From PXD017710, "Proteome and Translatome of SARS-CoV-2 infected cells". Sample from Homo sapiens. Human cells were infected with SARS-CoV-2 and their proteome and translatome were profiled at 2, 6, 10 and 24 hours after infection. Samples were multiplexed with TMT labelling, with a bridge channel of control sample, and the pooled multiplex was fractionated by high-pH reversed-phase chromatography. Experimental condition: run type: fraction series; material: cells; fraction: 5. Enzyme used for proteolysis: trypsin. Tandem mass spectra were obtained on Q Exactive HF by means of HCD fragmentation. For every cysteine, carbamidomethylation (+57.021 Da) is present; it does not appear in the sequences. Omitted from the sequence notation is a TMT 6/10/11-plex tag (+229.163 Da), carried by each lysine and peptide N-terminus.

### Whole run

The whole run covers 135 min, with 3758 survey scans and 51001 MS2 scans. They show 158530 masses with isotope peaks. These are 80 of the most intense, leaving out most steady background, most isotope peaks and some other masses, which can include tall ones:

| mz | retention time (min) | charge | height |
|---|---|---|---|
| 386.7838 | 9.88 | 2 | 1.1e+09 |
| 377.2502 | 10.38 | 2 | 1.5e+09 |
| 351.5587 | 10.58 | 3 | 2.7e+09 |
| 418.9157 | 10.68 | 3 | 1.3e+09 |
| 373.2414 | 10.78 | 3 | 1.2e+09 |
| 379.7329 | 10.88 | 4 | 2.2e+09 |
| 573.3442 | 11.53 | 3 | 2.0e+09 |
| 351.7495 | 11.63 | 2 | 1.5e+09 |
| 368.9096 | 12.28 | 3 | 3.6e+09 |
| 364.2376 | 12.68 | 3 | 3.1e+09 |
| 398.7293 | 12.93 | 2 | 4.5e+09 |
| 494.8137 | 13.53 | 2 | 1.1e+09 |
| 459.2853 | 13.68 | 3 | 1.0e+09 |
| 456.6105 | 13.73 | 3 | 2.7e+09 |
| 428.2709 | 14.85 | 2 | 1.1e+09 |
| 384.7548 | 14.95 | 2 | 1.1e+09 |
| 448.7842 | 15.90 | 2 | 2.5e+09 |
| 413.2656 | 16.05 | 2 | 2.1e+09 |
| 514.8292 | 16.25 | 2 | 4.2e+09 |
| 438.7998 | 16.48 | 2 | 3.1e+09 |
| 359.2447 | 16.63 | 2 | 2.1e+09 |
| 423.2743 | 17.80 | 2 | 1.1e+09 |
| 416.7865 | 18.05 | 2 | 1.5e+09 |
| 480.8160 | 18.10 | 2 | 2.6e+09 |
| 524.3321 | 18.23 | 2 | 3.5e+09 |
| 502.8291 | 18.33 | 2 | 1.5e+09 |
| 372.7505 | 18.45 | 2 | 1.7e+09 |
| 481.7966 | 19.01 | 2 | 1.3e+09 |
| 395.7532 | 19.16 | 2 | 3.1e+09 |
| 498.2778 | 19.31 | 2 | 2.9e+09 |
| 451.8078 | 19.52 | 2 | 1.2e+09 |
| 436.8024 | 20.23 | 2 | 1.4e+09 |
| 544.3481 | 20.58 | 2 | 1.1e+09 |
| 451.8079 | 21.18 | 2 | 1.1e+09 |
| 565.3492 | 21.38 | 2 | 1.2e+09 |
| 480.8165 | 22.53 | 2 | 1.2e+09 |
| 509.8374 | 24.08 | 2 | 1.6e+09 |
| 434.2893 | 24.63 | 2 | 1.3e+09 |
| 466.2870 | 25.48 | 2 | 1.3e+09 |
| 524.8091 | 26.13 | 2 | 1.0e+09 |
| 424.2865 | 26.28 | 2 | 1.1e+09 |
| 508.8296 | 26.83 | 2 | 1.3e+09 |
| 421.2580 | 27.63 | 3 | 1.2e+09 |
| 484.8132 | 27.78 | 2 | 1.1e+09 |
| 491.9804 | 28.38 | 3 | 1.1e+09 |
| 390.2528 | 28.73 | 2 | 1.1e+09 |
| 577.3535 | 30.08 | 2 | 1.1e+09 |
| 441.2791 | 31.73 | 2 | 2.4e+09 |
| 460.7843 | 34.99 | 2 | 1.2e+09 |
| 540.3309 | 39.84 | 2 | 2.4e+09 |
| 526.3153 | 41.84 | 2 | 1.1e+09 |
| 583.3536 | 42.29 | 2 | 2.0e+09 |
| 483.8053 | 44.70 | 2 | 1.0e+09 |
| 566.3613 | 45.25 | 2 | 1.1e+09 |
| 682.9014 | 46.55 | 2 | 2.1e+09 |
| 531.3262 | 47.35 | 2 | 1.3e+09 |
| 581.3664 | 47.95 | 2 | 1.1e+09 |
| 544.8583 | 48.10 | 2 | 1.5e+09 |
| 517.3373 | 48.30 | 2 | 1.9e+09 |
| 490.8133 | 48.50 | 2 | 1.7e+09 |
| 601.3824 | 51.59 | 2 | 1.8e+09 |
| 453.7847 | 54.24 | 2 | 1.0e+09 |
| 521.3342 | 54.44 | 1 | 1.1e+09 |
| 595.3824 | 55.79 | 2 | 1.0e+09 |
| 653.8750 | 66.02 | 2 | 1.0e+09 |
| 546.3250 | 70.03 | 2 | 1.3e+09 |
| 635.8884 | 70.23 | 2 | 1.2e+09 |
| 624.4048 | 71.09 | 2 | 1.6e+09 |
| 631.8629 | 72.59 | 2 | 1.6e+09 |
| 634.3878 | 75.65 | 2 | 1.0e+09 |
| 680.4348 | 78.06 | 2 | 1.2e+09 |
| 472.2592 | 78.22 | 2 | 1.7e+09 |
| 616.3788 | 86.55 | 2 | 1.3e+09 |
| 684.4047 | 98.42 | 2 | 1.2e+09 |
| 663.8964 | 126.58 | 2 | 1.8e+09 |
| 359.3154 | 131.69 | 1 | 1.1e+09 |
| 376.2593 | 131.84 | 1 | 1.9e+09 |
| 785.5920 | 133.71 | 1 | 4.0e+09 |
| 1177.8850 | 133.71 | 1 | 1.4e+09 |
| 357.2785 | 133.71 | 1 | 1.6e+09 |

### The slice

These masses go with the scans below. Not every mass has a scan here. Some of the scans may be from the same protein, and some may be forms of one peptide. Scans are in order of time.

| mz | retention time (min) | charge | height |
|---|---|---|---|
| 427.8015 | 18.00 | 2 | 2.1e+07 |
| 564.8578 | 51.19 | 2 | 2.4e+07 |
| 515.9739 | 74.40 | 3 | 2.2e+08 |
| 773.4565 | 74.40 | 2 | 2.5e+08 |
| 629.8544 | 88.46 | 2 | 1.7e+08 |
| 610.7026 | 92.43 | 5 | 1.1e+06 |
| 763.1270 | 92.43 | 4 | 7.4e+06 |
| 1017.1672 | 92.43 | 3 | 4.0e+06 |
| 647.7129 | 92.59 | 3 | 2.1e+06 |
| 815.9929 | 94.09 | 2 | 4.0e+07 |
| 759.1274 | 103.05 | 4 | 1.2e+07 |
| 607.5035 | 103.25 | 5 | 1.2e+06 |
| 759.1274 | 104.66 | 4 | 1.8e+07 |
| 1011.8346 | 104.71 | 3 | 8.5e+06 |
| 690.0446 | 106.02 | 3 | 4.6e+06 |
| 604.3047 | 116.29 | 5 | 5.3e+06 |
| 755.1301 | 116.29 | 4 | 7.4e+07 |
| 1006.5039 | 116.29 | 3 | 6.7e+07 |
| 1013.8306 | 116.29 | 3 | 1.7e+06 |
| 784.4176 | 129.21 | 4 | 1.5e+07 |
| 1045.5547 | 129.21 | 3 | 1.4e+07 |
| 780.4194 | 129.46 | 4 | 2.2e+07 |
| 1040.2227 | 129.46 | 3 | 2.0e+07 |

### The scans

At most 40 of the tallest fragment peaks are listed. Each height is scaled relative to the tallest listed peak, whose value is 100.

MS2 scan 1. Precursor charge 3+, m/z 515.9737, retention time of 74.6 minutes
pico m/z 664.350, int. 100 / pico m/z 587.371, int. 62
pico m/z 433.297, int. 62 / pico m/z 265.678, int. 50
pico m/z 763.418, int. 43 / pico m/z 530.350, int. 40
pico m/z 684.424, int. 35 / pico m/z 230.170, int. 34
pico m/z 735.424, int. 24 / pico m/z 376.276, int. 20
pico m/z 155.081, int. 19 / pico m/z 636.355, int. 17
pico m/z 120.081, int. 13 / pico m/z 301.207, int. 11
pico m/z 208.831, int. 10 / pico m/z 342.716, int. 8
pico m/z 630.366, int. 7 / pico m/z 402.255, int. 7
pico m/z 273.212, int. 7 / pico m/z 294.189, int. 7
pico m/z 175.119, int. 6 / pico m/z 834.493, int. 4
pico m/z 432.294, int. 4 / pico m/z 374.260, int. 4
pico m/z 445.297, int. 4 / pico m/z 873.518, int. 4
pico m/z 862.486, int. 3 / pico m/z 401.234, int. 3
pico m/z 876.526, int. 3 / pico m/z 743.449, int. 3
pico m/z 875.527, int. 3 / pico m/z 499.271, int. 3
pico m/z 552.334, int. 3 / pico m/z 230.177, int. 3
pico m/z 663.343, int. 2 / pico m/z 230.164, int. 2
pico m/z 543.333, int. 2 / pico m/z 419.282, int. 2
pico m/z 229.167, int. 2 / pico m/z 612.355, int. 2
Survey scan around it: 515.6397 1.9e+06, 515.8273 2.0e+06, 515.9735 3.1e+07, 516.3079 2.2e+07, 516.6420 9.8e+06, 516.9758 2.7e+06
Assigned peaks: Imm-F 120.081 | int PG 155.081 | whole tag 230.170 | y3^2+ 265.678 | a1 273.212 | y4^2+ 294.189 | b1 301.207 | y5^2+ 342.716 | a2 374.260 | y1 376.276 | b2 402.255 | y2 433.297 | b3-H2O 499.271 | y3 530.350 | y4 587.371 | a4 636.355 | b4 664.350 | y5 684.424 | a5 735.424 | b5 763.418 | a6 834.493 | b6 862.486
Peptide: ATDFVVPGPGK
Probability correct: 99%
Source protein: Isocitrate dehydrogenase [NADP] cytoplasmic (IDH1, O75874)

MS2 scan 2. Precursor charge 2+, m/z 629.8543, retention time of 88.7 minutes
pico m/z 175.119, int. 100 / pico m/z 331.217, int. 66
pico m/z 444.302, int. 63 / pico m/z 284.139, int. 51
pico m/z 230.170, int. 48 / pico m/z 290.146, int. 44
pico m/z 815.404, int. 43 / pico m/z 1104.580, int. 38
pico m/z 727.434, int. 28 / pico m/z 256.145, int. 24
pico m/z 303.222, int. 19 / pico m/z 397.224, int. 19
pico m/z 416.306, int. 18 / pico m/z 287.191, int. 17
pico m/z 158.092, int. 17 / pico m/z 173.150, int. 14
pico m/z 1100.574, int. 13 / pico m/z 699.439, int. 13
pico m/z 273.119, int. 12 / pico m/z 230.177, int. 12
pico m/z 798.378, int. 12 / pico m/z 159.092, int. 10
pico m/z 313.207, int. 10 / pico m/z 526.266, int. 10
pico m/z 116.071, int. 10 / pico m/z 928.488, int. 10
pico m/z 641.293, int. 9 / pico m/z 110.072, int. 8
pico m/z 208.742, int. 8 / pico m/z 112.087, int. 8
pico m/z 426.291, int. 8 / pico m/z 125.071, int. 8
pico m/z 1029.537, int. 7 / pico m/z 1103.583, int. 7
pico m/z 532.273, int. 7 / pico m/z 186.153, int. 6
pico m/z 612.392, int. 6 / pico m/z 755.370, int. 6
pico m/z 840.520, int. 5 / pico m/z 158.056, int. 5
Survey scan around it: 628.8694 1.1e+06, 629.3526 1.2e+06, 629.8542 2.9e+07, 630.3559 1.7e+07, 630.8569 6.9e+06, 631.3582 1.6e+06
Assigned peaks: Imm-R-NH3 112.087 | y1-NH3 158.092 | Imm-W 159.092 | y1 175.119 | whole tag 230.170 | int PW-CO 256.145 | y2-NH3 273.119 | int PW 284.139 | y2 290.146 | a1 303.222 | b1 331.217 | int IPW 397.224 | a2 416.306 | b2-H2O 426.291 | b2 444.302 | int PWLE 526.266 | y4 532.273 | int PWLED 641.293 | a4 699.439 | b4 727.434 | y6-NH3 798.378 | y6 815.404 | b5 840.520 | y7 928.488
Peptide: TIPWLEDR
Probability correct: 99%
Source protein: Alpha-actinin-4 (ACTN4, O43707)

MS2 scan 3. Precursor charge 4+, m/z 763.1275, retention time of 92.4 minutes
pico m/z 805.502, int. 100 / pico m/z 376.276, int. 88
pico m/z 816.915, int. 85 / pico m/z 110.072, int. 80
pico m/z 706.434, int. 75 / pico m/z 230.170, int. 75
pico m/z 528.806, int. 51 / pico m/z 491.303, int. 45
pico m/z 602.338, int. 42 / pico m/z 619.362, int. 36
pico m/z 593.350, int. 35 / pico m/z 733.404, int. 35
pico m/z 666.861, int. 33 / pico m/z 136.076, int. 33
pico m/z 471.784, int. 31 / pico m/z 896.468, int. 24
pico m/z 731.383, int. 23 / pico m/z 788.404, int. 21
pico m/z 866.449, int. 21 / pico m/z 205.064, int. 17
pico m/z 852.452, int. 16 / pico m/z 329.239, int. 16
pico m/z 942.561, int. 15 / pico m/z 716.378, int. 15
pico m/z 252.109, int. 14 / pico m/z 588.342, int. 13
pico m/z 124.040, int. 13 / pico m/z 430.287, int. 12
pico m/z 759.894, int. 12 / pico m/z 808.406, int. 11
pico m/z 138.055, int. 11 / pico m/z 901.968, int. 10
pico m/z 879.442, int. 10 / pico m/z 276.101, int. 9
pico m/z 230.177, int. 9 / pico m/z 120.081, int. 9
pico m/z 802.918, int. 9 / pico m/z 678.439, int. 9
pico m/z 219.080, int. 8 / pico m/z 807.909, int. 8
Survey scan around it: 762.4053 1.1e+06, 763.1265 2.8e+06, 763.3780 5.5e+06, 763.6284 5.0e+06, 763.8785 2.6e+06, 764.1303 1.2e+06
Assigned peaks: Imm-H 110.072 | Imm-F 120.081 | Imm-Y 136.076 | int M(ox)G 205.064 | int AM(ox) 219.080 | whole tag 230.170 | int HN 252.109 | int AM(ox)G 276.101 | b1 329.239 | y1 376.276 | b2 430.287 | b6^2+ 471.784 | y2 491.303 | b7^2+ 528.806 | b3 593.350 | b8^2+ 602.338 | y3 619.362 | b9^2+ 666.861 | a4 678.439 | b4 706.434 | y4-NH3 716.378 | b10^2+ 731.383 | y4 733.404 | b11^2+ 759.894 | b12^2+ 788.404 | b5 805.502 | b13-H2O^2+ 807.909 | b13-NH3^2+ 808.406 | b13^2+ 816.915 | b14^2+ 866.449 | y5-NH3 879.442 | y5 896.468 | b15^2+ 901.968 | b6 942.561
Peptide: VTYLVHNFEEGGGVAM(ox)GM(ox)YNQDK
Probability correct: 99%
Source protein: Isocitrate dehydrogenase [NADP] cytoplasmic (IDH1, O75874)

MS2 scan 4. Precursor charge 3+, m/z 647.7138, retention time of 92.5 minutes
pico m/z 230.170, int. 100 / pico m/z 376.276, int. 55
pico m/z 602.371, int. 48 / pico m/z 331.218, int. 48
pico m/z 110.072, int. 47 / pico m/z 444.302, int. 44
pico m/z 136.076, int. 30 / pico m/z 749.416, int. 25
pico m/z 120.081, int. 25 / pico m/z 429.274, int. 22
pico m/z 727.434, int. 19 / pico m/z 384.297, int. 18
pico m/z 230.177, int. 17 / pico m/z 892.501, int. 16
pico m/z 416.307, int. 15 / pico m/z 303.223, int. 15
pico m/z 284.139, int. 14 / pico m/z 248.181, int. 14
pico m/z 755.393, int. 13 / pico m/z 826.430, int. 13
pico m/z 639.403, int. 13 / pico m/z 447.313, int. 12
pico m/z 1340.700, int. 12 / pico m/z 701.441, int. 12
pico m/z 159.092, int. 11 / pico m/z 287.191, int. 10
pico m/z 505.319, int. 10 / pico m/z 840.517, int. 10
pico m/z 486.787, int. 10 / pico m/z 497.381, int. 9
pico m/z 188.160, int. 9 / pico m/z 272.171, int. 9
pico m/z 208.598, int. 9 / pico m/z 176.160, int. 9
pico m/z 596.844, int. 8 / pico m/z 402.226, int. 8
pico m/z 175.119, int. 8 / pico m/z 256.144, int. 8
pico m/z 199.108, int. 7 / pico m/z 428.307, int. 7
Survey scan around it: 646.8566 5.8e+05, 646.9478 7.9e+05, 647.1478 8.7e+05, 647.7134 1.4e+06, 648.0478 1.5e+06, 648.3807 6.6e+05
Compared with scan 2, this peptide measures about 682.43 Da heavier. Recurring here: scan 2's b1, b2, b4 and b5.
Assigned peaks: Imm-W 159.092 | whole tag 230.170 | int PW-CO 256.144 | int PW 284.139 | a1 303.223 | b1 331.218 | y1 376.276 | a2 416.307 | y5^2+ 429.274 | b2 444.302 | y6^2+ 486.787 | y2 505.319 | y3 602.371 | y4 701.441 | b4 727.434 | y10^2+ 749.416 | b5 840.517
Peptide: TIPWLEDRVPQ(deam)K
Probability correct: 99%
Source protein: Alpha-actinin-4 (ACTN4, O43707)

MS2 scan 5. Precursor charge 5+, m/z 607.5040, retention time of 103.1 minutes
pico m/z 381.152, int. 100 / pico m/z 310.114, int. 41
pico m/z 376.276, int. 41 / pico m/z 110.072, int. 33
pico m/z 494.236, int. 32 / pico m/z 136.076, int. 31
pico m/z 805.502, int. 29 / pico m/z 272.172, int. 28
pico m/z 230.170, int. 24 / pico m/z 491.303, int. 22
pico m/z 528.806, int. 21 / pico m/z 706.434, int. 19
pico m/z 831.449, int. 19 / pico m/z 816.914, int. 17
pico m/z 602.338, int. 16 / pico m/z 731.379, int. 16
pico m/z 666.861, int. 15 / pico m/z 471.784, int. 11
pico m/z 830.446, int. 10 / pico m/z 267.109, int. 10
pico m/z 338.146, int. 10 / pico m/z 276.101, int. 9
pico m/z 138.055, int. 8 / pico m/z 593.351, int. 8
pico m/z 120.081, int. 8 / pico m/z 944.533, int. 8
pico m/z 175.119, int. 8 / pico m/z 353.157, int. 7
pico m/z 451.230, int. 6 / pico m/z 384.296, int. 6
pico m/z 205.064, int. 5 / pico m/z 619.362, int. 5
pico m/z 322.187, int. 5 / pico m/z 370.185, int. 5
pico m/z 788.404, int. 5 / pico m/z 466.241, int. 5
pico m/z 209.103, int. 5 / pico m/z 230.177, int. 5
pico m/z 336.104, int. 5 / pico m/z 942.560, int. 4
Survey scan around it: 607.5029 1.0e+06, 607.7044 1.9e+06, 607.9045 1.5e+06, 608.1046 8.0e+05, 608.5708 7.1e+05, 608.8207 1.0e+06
Compared with scan 3, the neutral mass is about 16.00 Da lighter. The peaks in common include scan 3's b8^2+, b9^2+, b10^2+, b12^2+, b13^2+, y1, y2 and y3.
Assigned peaks: Imm-H 110.072 | Imm-F 120.081 | Imm-Y 136.076 | int GM(ox) 205.064 | whole tag 230.170 | int MGM(ox) 336.104 | y1 376.276 | b6^2+ 471.784 | y2 491.303 | b7^2+ 528.806 | b3 593.351 | b8^2+ 602.338 | y3 619.362 | b9^2+ 666.861 | b4 706.434 | b10^2+ 731.379 | b12^2+ 788.404 | b5 805.502 | b13^2+ 816.914 | b6 942.560
Peptide: VTYLVHNFEEGGGVAMGM(ox)YNQDK
Probability correct: 65%
Lower-ranked matches: VTYLVHNFEEGGGVAM(ox)GMYNQDK (prob. 30%)
Localization is not certain.
Source protein: Isocitrate dehydrogenase [NADP] cytoplasmic (IDH1, O75874)

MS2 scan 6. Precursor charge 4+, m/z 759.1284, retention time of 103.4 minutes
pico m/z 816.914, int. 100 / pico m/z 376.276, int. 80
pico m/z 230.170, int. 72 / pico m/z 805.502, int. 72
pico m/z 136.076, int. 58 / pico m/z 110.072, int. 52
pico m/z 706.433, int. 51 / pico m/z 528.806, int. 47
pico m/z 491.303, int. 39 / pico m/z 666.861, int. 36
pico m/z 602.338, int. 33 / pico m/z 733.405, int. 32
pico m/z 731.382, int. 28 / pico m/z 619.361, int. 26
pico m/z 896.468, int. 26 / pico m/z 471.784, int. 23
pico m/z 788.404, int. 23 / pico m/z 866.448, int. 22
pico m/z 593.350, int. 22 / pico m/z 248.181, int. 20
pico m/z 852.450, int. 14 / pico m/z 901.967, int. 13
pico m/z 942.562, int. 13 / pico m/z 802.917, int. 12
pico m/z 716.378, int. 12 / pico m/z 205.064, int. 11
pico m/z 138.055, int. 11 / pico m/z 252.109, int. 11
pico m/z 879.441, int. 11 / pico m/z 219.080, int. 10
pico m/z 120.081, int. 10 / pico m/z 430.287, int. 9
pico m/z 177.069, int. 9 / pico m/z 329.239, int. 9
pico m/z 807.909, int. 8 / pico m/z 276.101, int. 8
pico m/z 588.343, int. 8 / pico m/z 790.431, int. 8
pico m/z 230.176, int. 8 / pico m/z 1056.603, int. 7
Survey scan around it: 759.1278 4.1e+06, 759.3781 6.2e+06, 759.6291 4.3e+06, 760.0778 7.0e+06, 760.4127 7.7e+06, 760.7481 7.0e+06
Against scan 3, this peptide measures about 16.00 Da lighter. The peaks in common include that scan's b13^2+, b14^2+, b15^2+, y1, y2, y3, y4 and y5.
Assigned peaks: Imm-H 110.072 | Imm-F 120.081 | Imm-Y 136.076 | int M(ox)G-CO 177.069 | int M(ox)G 205.064 | int AM(ox) 219.080 | whole tag 230.170 | int HN 252.109 | int AM(ox)G 276.101 | b1 329.239 | y1 376.276 | b2 430.287 | b6^2+ 471.784 | y2 491.303 | b7^2+ 528.806 | b3 593.350 | b8^2+ 602.338 | y3 619.361 | b9^2+ 666.861 | b4 706.433 | y4-NH3 716.378 | b10^2+ 731.382 | y4 733.405 | b12^2+ 788.404 | b5 805.502 | b13-H2O^2+ 807.909 | b13^2+ 816.914 | b14^2+ 866.448 | y5-NH3 879.441 | y5 896.468 | b15^2+ 901.967 | b6 942.562 | b7 1056.603
Peptide: VTYLVHNFEEGGGVAM(ox)GMYNQDK
Probability correct: 60%
Lower-ranked matches: VTYLVHNFEEGGGVAMGM(ox)YNQDK (prob. 40%)
Localization is not certain.
Source protein: Isocitrate dehydrogenase [NADP] cytoplasmic (IDH1, O75874)

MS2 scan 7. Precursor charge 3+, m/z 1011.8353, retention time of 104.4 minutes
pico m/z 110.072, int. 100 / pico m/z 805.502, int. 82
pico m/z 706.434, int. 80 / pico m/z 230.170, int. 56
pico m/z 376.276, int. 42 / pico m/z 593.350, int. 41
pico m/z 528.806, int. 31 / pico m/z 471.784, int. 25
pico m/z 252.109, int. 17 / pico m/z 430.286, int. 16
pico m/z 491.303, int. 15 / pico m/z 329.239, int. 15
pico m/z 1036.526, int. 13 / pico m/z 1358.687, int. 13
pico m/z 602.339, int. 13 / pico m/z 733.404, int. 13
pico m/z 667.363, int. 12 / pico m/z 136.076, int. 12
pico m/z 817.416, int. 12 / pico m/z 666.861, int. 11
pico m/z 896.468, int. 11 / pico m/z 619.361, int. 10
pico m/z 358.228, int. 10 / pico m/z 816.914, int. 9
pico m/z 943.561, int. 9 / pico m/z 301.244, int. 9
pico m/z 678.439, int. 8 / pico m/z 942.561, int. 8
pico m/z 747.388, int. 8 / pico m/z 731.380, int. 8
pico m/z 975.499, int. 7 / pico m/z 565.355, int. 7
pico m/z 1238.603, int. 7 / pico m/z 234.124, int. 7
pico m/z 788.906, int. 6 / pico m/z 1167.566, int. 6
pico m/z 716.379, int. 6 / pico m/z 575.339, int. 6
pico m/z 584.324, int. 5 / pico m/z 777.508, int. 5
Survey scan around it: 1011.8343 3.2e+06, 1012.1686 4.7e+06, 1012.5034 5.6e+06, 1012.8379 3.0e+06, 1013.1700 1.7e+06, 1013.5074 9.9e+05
Against scan 3, the neutral mass is about 16.00 Da lighter. Recurring here: that scan's b9^2+, b10^2+, b13^2+, y1, y2, y3, y4 and y5.
Assigned peaks: Imm-H 110.072 | Imm-Y 136.076 | whole tag 230.170 | int HN 252.109 | a1 301.244 | b1 329.239 | y1 376.276 | b2 430.286 | b6^2+ 471.784 | y2 491.303 | b7^2+ 528.806 | a3 565.355 | b3-H2O 575.339 | b3 593.350 | b8^2+ 602.339 | y3 619.361 | b9^2+ 666.861 | b9^2+ 13C 667.363 | a4 678.439 | b4 706.434 | y4-NH3 716.379 | b10^2+ 731.380 | y4 733.404 | a5 777.508 | b5 805.502 | b13^2+ 816.914 | b13^2+ 13C 817.416 | y5 896.468 | b6 942.561 | b6 13C 943.561 | y8-CH4SO 1167.566 | y9-CH4SO 1238.603
Peptide: VTYLVHNFEEGGGVAM(ox)GMYNQDK
Probability correct: 85%
Lower-ranked matches: VTYLVHNFEEGGGVAMGM(ox)YNQDK (prob. 15%)
Localization is not certain.
Source protein: Isocitrate dehydrogenase [NADP] cytoplasmic (IDH1, O75874)

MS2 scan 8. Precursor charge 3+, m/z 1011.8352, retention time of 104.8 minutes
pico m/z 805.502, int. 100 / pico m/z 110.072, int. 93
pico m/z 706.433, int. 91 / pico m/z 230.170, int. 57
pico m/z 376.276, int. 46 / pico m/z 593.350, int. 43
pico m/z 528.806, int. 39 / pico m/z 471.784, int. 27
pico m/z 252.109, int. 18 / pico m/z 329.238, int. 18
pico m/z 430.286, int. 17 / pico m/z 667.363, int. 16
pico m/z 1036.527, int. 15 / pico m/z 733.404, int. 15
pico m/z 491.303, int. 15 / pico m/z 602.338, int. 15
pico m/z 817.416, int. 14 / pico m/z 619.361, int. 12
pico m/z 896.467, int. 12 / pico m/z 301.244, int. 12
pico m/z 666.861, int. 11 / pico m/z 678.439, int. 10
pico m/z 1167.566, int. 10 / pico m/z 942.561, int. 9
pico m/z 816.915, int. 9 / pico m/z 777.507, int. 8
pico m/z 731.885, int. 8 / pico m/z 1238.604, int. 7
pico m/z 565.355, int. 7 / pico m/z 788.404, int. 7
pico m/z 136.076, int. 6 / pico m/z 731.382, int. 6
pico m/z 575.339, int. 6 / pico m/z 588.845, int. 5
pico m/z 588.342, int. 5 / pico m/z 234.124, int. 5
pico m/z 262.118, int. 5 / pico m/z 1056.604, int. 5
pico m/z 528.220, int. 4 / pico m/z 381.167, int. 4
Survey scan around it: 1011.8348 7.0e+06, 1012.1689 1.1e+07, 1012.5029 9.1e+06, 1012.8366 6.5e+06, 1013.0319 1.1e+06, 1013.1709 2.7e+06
Same precursor as scan 7 and at about the same time. Recurring here: that scan's b9^2+, b10^2+, b13^2+, y1, y2, y3, y4 and y5.
Assigned peaks: Imm-H 110.072 | Imm-Y 136.076 | whole tag 230.170 | int NF-CO 234.124 | int HN 252.109 | int NF 262.118 | a1 301.244 | b1 329.238 | y1 376.276 | b2 430.286 | b6^2+ 471.784 | y2 491.303 | int HNFE 528.220 | b7^2+ 528.806 | a3 565.355 | b3-H2O 575.339 | b3 593.350 | b8^2+ 602.338 | y3 619.361 | b9^2+ 666.861 | b9^2+ 13C 667.363 | a4 678.439 | b4 706.433 | b10^2+ 731.382 | b10^2+ 13C 731.885 | y4 733.404 | a5 777.507 | b12^2+ 788.404 | b5 805.502 | b13^2+ 816.915 | b13^2+ 13C 817.416 | y5 896.467 | b6 942.561 | b7 1056.604 | y8-CH4SO 1167.566 | y9-CH4SO 1238.604
Peptide: VTYLVHNFEEGGGVAM(ox)GMYNQDK
Probability correct: 65%
Lower-ranked matches: VTYLVHNFEEGGGVAMGM(ox)YNQDK (prob. 30%)
Localization is not certain.
Source protein: Isocitrate dehydrogenase [NADP] cytoplasmic (IDH1, O75874)

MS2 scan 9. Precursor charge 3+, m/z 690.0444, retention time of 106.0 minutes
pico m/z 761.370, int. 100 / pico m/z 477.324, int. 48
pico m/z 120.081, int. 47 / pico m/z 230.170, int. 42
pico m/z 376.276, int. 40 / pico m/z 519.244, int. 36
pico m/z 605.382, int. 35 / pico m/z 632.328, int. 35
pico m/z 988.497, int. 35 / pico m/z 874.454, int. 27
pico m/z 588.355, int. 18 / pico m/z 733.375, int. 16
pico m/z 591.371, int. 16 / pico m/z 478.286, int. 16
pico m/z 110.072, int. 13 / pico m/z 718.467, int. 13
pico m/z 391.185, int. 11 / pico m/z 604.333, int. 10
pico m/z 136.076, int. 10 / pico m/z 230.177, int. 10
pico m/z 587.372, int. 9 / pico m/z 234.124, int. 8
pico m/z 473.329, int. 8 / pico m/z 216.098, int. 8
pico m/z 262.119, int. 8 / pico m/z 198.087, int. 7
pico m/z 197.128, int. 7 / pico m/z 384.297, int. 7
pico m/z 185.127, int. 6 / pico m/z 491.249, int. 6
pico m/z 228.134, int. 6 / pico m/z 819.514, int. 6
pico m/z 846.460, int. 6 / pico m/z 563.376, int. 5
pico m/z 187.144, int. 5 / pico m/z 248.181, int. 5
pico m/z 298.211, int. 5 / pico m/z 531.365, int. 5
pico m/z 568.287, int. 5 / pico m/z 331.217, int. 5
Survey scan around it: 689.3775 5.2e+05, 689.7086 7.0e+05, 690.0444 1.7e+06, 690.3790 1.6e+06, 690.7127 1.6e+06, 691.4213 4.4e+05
Assigned peaks: Imm-F 120.081 | int NT-H2O 198.087 | int NT 216.098 | int IN 228.134 | whole tag 230.170 | int NF-CO 234.124 | int NF 262.119 | y1 376.276 | y2 477.324 | a2 491.249 | b2 519.244 | y3-H2O 587.372 | y3-NH3 588.355 | a3 604.333 | y3 605.382 | b3 632.328 | y4 718.467 | a4 733.375 | b4 761.370 | y5 819.514 | a5 846.460 | b5 874.454 | b6 988.497
Peptide: CQ(deam)LEINFNTLQTK
Probability correct: 99%
Source protein: Alpha-actinin-4 (ACTN4, O43707) (or a close relative)

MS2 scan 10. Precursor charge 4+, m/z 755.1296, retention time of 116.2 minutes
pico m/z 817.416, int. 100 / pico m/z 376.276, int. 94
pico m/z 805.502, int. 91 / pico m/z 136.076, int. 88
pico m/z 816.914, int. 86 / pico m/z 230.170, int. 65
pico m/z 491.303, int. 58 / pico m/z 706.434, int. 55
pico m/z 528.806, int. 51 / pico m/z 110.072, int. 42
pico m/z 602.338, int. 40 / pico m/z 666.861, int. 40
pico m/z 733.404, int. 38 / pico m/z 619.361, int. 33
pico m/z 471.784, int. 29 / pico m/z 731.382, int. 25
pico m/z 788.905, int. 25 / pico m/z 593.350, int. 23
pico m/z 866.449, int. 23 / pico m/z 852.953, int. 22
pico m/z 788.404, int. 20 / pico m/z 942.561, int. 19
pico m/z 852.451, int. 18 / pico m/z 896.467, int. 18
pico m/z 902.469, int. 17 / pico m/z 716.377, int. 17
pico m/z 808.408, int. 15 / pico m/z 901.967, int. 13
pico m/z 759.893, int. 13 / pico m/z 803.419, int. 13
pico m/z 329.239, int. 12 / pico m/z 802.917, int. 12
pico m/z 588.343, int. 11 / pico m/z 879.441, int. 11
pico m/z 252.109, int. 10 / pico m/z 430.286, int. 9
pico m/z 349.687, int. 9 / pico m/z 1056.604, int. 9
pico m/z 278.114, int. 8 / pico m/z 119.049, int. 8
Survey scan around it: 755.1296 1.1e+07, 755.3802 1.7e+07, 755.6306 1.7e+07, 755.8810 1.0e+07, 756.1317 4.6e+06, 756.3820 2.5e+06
Relative to scan 7, this peptide measures about 15.99 Da lighter. Recurring here: scan 7's b9^2+, b10^2+, b13^2+, y1, y2, y3, y4 and y5.
Assigned peaks: Imm-H 110.072 | Imm-Y 136.076 | whole tag 230.170 | int HN 252.109 | int YN 278.114 | b1 329.239 | y1 376.276 | b2 430.286 | b6^2+ 471.784 | y2 491.303 | b7^2+ 528.806 | b3 593.350 | b8^2+ 602.338 | y3 619.361 | b9^2+ 666.861 | b4 706.434 | y4-NH3 716.377 | b10^2+ 731.382 | y4 733.404 | b11^2+ 759.893 | b12^2+ 788.404 | b12^2+ 13C 788.905 | b5 805.502 | b13-NH3^2+ 808.408 | b13^2+ 816.914 | b13^2+ 13C 817.416 | b14^2+ 866.449 | y5-NH3 879.441 | y5 896.467 | b15^2+ 901.967 | b15^2+ 13C 902.469 | b6 942.561 | b7 1056.604
Peptide: VTYLVHNFEEGGGVAMGMYNQDK
Probability correct: 99%
Source protein: Isocitrate dehydrogenase [NADP] cytoplasmic (IDH1, O75874)

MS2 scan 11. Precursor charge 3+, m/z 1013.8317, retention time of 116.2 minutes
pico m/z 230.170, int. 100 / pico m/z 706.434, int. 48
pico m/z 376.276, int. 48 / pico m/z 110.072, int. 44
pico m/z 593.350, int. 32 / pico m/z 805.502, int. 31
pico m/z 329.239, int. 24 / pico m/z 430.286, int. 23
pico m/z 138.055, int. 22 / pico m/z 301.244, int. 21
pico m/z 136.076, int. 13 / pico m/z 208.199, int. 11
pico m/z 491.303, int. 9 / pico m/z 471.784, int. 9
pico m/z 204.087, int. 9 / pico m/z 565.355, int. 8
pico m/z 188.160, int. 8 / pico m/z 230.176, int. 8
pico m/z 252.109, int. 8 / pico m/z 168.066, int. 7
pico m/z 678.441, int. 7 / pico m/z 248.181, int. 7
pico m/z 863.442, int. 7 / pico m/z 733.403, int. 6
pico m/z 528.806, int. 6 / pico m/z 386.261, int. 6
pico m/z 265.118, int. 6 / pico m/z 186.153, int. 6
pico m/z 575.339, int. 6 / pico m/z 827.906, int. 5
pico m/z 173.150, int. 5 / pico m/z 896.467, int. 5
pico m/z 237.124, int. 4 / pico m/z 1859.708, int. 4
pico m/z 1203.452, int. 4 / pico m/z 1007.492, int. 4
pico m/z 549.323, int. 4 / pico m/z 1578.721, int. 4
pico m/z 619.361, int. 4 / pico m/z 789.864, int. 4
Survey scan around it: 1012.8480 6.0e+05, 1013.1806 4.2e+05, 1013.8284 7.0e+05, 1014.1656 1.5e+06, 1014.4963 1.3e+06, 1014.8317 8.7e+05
Assigned peaks: none made
Peptide: unidentified

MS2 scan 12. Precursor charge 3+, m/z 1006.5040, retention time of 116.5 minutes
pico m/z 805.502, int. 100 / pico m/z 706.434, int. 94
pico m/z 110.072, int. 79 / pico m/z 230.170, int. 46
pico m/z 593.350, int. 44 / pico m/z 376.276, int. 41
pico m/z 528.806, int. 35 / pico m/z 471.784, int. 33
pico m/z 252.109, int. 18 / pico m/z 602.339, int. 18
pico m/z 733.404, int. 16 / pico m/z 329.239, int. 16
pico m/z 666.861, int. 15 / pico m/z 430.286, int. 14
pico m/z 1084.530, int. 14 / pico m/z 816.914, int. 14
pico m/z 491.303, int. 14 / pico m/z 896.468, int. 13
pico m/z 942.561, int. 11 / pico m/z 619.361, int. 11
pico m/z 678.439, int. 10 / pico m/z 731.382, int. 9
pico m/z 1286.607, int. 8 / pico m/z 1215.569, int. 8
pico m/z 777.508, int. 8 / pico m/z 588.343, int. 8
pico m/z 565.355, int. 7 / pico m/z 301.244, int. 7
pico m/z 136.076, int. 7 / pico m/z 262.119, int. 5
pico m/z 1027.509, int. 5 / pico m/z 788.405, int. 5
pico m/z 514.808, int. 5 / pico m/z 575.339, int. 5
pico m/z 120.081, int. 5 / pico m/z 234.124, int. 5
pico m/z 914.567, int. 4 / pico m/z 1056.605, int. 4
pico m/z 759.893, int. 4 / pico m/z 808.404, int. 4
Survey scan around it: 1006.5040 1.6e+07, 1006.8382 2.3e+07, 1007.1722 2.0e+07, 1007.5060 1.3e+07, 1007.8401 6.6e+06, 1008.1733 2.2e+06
Same neutral mass as scan 10, at another charge and at about the same time. Shared peaks include scan 10's b11^2+, b12^2+, b13^2+, y1, y2, y3, y4 and y5.
Assigned peaks: Imm-H 110.072 | Imm-F 120.081 | Imm-Y 136.076 | whole tag 230.170 | int NF-CO 234.124 | int HN 252.109 | int NF 262.119 | a1 301.244 | b1 329.239 | y1 376.276 | b2 430.286 | b6^2+ 471.784 | y2 491.303 | b7^2+ 528.806 | a3 565.355 | b3-H2O 575.339 | b3 593.350 | b8^2+ 602.339 | y3 619.361 | b9^2+ 666.861 | a4 678.439 | b4 706.434 | b10^2+ 731.382 | y4 733.404 | b11^2+ 759.893 | a5 777.508 | b12^2+ 788.405 | b5 805.502 | b13-NH3^2+ 808.404 | b13^2+ 816.914 | y5 896.468 | a6 914.567 | b6 942.561 | y6 1027.509 | b7 1056.605 | y7 1084.530 | y8 1215.569 | y9 1286.607
Peptide: VTYLVHNFEEGGGVAMGMYNQDK
Probability correct: 99%
Source protein: Isocitrate dehydrogenase [NADP] cytoplasmic (IDH1, O75874)

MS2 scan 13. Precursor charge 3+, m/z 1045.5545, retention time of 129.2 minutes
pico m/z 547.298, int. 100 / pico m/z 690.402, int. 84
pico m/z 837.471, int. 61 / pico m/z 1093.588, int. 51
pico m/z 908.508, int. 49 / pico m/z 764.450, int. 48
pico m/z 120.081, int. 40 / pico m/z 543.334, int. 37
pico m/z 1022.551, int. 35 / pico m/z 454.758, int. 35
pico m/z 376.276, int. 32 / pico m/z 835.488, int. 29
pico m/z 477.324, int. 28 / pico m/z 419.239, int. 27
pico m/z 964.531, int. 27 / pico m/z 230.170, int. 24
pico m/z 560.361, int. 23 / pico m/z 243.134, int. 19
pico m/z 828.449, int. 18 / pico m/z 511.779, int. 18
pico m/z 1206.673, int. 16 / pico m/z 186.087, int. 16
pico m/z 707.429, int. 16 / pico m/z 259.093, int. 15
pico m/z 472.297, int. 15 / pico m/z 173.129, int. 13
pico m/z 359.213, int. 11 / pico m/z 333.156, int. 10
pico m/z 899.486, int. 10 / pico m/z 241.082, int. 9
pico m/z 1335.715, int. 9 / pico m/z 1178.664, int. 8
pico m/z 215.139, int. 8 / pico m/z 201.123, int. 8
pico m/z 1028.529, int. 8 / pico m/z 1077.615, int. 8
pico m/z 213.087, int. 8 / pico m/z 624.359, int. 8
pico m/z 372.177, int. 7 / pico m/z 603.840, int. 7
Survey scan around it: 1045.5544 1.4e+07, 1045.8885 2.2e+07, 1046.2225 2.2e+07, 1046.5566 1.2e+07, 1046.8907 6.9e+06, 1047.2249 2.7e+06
Assigned peaks: Imm-F 120.081 | int SI-CO 173.129 | int AN 186.087 | int SI 201.123 | int TI 215.139 | whole tag 230.170 | int EE-H2O 241.082 | int LE 243.134 | int EE 259.093 | int FAN 333.156 | b1 359.213 | int LEE 372.177 | y1 376.276 | b2 472.297 | y2 477.324 | b3 543.334 | y3-CH4SO 560.361 | y3 624.359 | b4 690.402 | y4-CH4SO 707.429 | y5-CH4SO 764.450 | y5 828.449 | y6-CH4SO 835.488 | b5 837.471 | y6 899.486 | b6 908.508 | y7-CH4SO 964.531 | b7 1022.551 | y7 1028.529 | y8-CH4SO 1077.615 | b8 1093.588 | y9-CH4SO 1178.664 | b9 1206.673 | b10 1335.715
Peptide: ELAFFANALEEVSIETIEAGFM(ox)TK
Probability correct: 99%
Source protein: Isocitrate dehydrogenase [NADP] cytoplasmic (IDH1, O75874)

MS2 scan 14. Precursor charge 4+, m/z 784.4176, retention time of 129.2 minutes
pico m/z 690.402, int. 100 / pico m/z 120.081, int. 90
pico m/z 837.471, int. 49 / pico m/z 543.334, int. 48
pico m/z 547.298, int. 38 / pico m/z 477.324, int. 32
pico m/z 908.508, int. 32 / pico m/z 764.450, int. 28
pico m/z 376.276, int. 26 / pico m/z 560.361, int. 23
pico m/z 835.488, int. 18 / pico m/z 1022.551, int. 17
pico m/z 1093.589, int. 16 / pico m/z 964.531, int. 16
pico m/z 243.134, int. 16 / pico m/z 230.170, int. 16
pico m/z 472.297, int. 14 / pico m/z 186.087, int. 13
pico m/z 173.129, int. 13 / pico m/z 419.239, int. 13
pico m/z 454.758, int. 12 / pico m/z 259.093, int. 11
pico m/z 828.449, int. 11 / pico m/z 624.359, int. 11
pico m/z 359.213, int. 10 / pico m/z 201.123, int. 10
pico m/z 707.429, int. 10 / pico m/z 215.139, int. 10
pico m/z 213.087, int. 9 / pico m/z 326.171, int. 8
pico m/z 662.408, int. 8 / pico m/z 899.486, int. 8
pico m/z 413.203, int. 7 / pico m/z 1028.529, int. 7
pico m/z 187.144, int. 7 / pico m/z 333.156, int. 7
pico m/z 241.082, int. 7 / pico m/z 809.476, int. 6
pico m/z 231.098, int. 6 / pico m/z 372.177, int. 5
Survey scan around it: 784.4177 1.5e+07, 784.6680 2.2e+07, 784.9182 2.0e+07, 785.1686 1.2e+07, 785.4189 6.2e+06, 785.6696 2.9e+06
Same neutral mass as scan 13, in a different charge state and at about the same time. Recurring here: that scan's b7, b8, y1, y2, y3, y5, y6 and y7.
Assigned peaks: Imm-F 120.081 | int SI-CO 173.129 | int AN 186.087 | int TI-CO 187.144 | int SI 201.123 | int ET-H2O 213.087 | int TI 215.139 | whole tag 230.170 | int ET 231.098 | int EE-H2O 241.082 | int LE 243.134 | int EE 259.093 | int FAN 333.156 | b1 359.213 | int LEE 372.177 | y1 376.276 | b2 472.297 | y2 477.324 | b3 543.334 | y3-CH4SO 560.361 | y3 624.359 | a4 662.408 | b4 690.402 | y4-CH4SO 707.429 | y5-CH4SO 764.450 | a5 809.476 | y5 828.449 | y6-CH4SO 835.488 | b5 837.471 | y6 899.486 | b6 908.508 | y7-CH4SO 964.531 | b7 1022.551 | y7 1028.529 | b8 1093.589
Peptide: ELAFFANALEEVSIETIEAGFM(ox)TK
Probability correct: 99%
Source protein: Isocitrate dehydrogenase [NADP] cytoplasmic (IDH1, O75874)

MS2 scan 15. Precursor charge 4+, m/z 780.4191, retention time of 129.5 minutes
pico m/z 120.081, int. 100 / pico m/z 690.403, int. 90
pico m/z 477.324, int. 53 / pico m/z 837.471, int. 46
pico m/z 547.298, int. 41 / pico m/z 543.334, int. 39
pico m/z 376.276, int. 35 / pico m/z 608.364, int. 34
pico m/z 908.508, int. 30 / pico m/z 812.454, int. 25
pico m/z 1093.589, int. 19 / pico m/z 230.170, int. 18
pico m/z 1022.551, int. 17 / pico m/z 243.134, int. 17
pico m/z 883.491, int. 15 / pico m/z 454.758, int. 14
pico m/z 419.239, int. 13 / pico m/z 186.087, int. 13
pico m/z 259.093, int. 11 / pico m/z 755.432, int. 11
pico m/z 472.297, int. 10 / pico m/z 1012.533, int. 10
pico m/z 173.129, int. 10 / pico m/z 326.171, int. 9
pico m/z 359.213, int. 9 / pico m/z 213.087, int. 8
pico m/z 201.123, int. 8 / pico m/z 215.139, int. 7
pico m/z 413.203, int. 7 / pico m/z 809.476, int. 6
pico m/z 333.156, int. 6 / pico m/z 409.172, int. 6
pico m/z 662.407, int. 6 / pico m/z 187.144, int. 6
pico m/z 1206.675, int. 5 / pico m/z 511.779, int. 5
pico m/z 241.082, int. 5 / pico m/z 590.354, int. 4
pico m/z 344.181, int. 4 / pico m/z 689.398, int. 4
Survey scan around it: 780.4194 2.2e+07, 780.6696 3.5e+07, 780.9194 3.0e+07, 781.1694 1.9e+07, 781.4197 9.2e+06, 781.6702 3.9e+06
Relative to scan 14, the neutral mass is about 15.99 Da lighter. Shared peaks include that scan's b3, b4, b5, b6, b7, b8, y1 and y2. Shifted by that mass: that scan's y3 to 608.364, y5 to 812.454, y6 to 883.491, y7 to 1012.533.
Assigned peaks: Imm-F 120.081 | int SI-CO 173.129 | int AN 186.087 | int TI-CO 187.144 | int SI 201.123 | int TI 215.139 | whole tag 230.170 | int EE-H2O 241.082 | int LE 243.134 | int EE 259.093 | int IET-H2O 326.171 | int FAN 333.156 | int IET 344.181 | b1 359.213 | y1 376.276 | b2 472.297 | y2 477.324 | b3 543.334 | y3-H2O 590.354 | y3 608.364 | a4 662.407 | b4 690.403 | y4 755.432 | a5 809.476 | y5 812.454 | b5 837.471 | y6 883.491 | b6 908.508 | y7 1012.533 | b7 1022.551 | b8 1093.589 | b9 1206.675
Peptide: ELAFFANALEEVSIETIEAGFMTK
Probability correct: 99%
Source protein: Isocitrate dehydrogenase [NADP] cytoplasmic (IDH1, O75874)

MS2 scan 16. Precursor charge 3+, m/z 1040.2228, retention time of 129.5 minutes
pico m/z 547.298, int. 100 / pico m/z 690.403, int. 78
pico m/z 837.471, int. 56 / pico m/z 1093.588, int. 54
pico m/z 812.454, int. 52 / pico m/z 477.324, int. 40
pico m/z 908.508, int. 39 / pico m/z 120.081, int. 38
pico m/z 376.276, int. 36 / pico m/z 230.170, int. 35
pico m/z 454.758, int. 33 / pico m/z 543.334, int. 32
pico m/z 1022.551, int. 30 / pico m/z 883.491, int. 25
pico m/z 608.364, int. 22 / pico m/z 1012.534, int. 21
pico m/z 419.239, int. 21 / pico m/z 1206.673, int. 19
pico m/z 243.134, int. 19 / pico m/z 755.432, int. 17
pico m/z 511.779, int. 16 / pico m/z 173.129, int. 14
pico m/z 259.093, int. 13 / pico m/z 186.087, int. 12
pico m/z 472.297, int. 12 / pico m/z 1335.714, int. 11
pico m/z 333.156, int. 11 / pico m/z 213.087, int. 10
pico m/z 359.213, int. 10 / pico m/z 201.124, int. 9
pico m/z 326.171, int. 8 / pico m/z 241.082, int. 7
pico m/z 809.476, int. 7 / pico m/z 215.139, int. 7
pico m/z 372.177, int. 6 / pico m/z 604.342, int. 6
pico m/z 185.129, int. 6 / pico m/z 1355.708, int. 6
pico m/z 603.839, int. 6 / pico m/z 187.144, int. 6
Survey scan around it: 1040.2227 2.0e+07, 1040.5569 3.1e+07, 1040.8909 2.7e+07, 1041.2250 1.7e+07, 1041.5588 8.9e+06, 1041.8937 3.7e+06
The same neutral mass as scan 15, at another charge and at about the same time. Recurring here: scan 15's b9, y1, y2, y3, y4, y5, y6 and y7.
Assigned peaks: Imm-F 120.081 | int SI-CO 173.129 | int LA 185.129 | int AN 186.087 | int TI-CO 187.144 | int SI 201.124 | int TI 215.139 | whole tag 230.170 | int EE-H2O 241.082 | int LE 243.134 | int EE 259.093 | int FAN 333.156 | b1 359.213 | int LEE 372.177 | y1 376.276 | b2 472.297 | y2 477.324 | b3 543.334 | y3 608.364 | b4 690.403 | y4 755.432 | a5 809.476 | y5 812.454 | b5 837.471 | y6 883.491 | b6 908.508 | y7 1012.534 | b7 1022.551 | b8 1093.588 | b9 1206.673 | b10 1335.714 | y10 1355.708
Peptide: ELAFFANALEEVSIETIEAGFMTK
Probability correct: 99%
Source protein: Isocitrate dehydrogenase [NADP] cytoplasmic (IDH1, O75874)

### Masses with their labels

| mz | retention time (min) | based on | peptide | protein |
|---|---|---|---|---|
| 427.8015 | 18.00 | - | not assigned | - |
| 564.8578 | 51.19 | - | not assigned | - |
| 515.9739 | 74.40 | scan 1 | ATDFVVPGPGK | IDH1 |
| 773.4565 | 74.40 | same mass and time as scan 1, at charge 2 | ATDFVVPGPGK | IDH1 |
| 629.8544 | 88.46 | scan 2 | TIPWLEDR | ACTN4 |
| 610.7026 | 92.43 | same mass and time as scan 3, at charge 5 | VTYLVHNFEEGGGVAM(ox)GM(ox)YNQDK | IDH1 |
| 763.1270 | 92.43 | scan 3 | VTYLVHNFEEGGGVAM(ox)GM(ox)YNQDK | IDH1 |
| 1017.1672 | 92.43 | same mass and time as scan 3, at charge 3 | VTYLVHNFEEGGGVAM(ox)GM(ox)YNQDK | IDH1 |
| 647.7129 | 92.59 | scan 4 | TIPWLEDRVPQ(deam)K | ACTN4 |
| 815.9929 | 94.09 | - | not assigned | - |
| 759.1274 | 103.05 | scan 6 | VTYLVHNFEEGGGVAM(ox)GMYNQDK (site uncertain) | IDH1 |
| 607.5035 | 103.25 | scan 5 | VTYLVHNFEEGGGVAMGM(ox)YNQDK (site uncertain) | IDH1 |
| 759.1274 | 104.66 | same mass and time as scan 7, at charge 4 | VTYLVHNFEEGGGVAM(ox)GMYNQDK (site uncertain) | IDH1 |
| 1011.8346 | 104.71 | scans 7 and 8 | VTYLVHNFEEGGGVAM(ox)GMYNQDK (site uncertain) | IDH1 |
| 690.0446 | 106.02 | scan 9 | CQ(deam)LEINFNTLQTK | ACTN4 (or a close relative) |
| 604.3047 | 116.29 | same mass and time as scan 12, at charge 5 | VTYLVHNFEEGGGVAMGMYNQDK | IDH1 |
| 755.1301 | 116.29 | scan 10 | VTYLVHNFEEGGGVAMGMYNQDK | IDH1 |
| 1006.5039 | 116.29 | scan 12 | VTYLVHNFEEGGGVAMGMYNQDK | IDH1 |
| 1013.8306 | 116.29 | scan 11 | not assigned | - |
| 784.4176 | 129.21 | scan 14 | ELAFFANALEEVSIETIEAGFM(ox)TK | IDH1 |
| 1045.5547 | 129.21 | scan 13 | ELAFFANALEEVSIETIEAGFM(ox)TK | IDH1 |
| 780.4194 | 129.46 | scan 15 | ELAFFANALEEVSIETIEAGFMTK | IDH1 |
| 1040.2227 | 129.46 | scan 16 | ELAFFANALEEVSIETIEAGFMTK | IDH1 |

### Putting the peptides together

- Scans 1, 3, 5, 6, 7, 8, 10, 12, 13, 14, 15 and 16: 3 peptides of Isocitrate dehydrogenase [NADP] cytoplasmic (IDH1, O75874). These scans cover residues 141-151, 165-187 and 351-374 of its 414 residues.
- Scans 2, 4 and 9: 3 peptides of Alpha-actinin-4 (ACTN4, O43707). These scans cover residues 312-323 and 351-363 of its 911 residues. 1 of the peptides could also come from a close relative.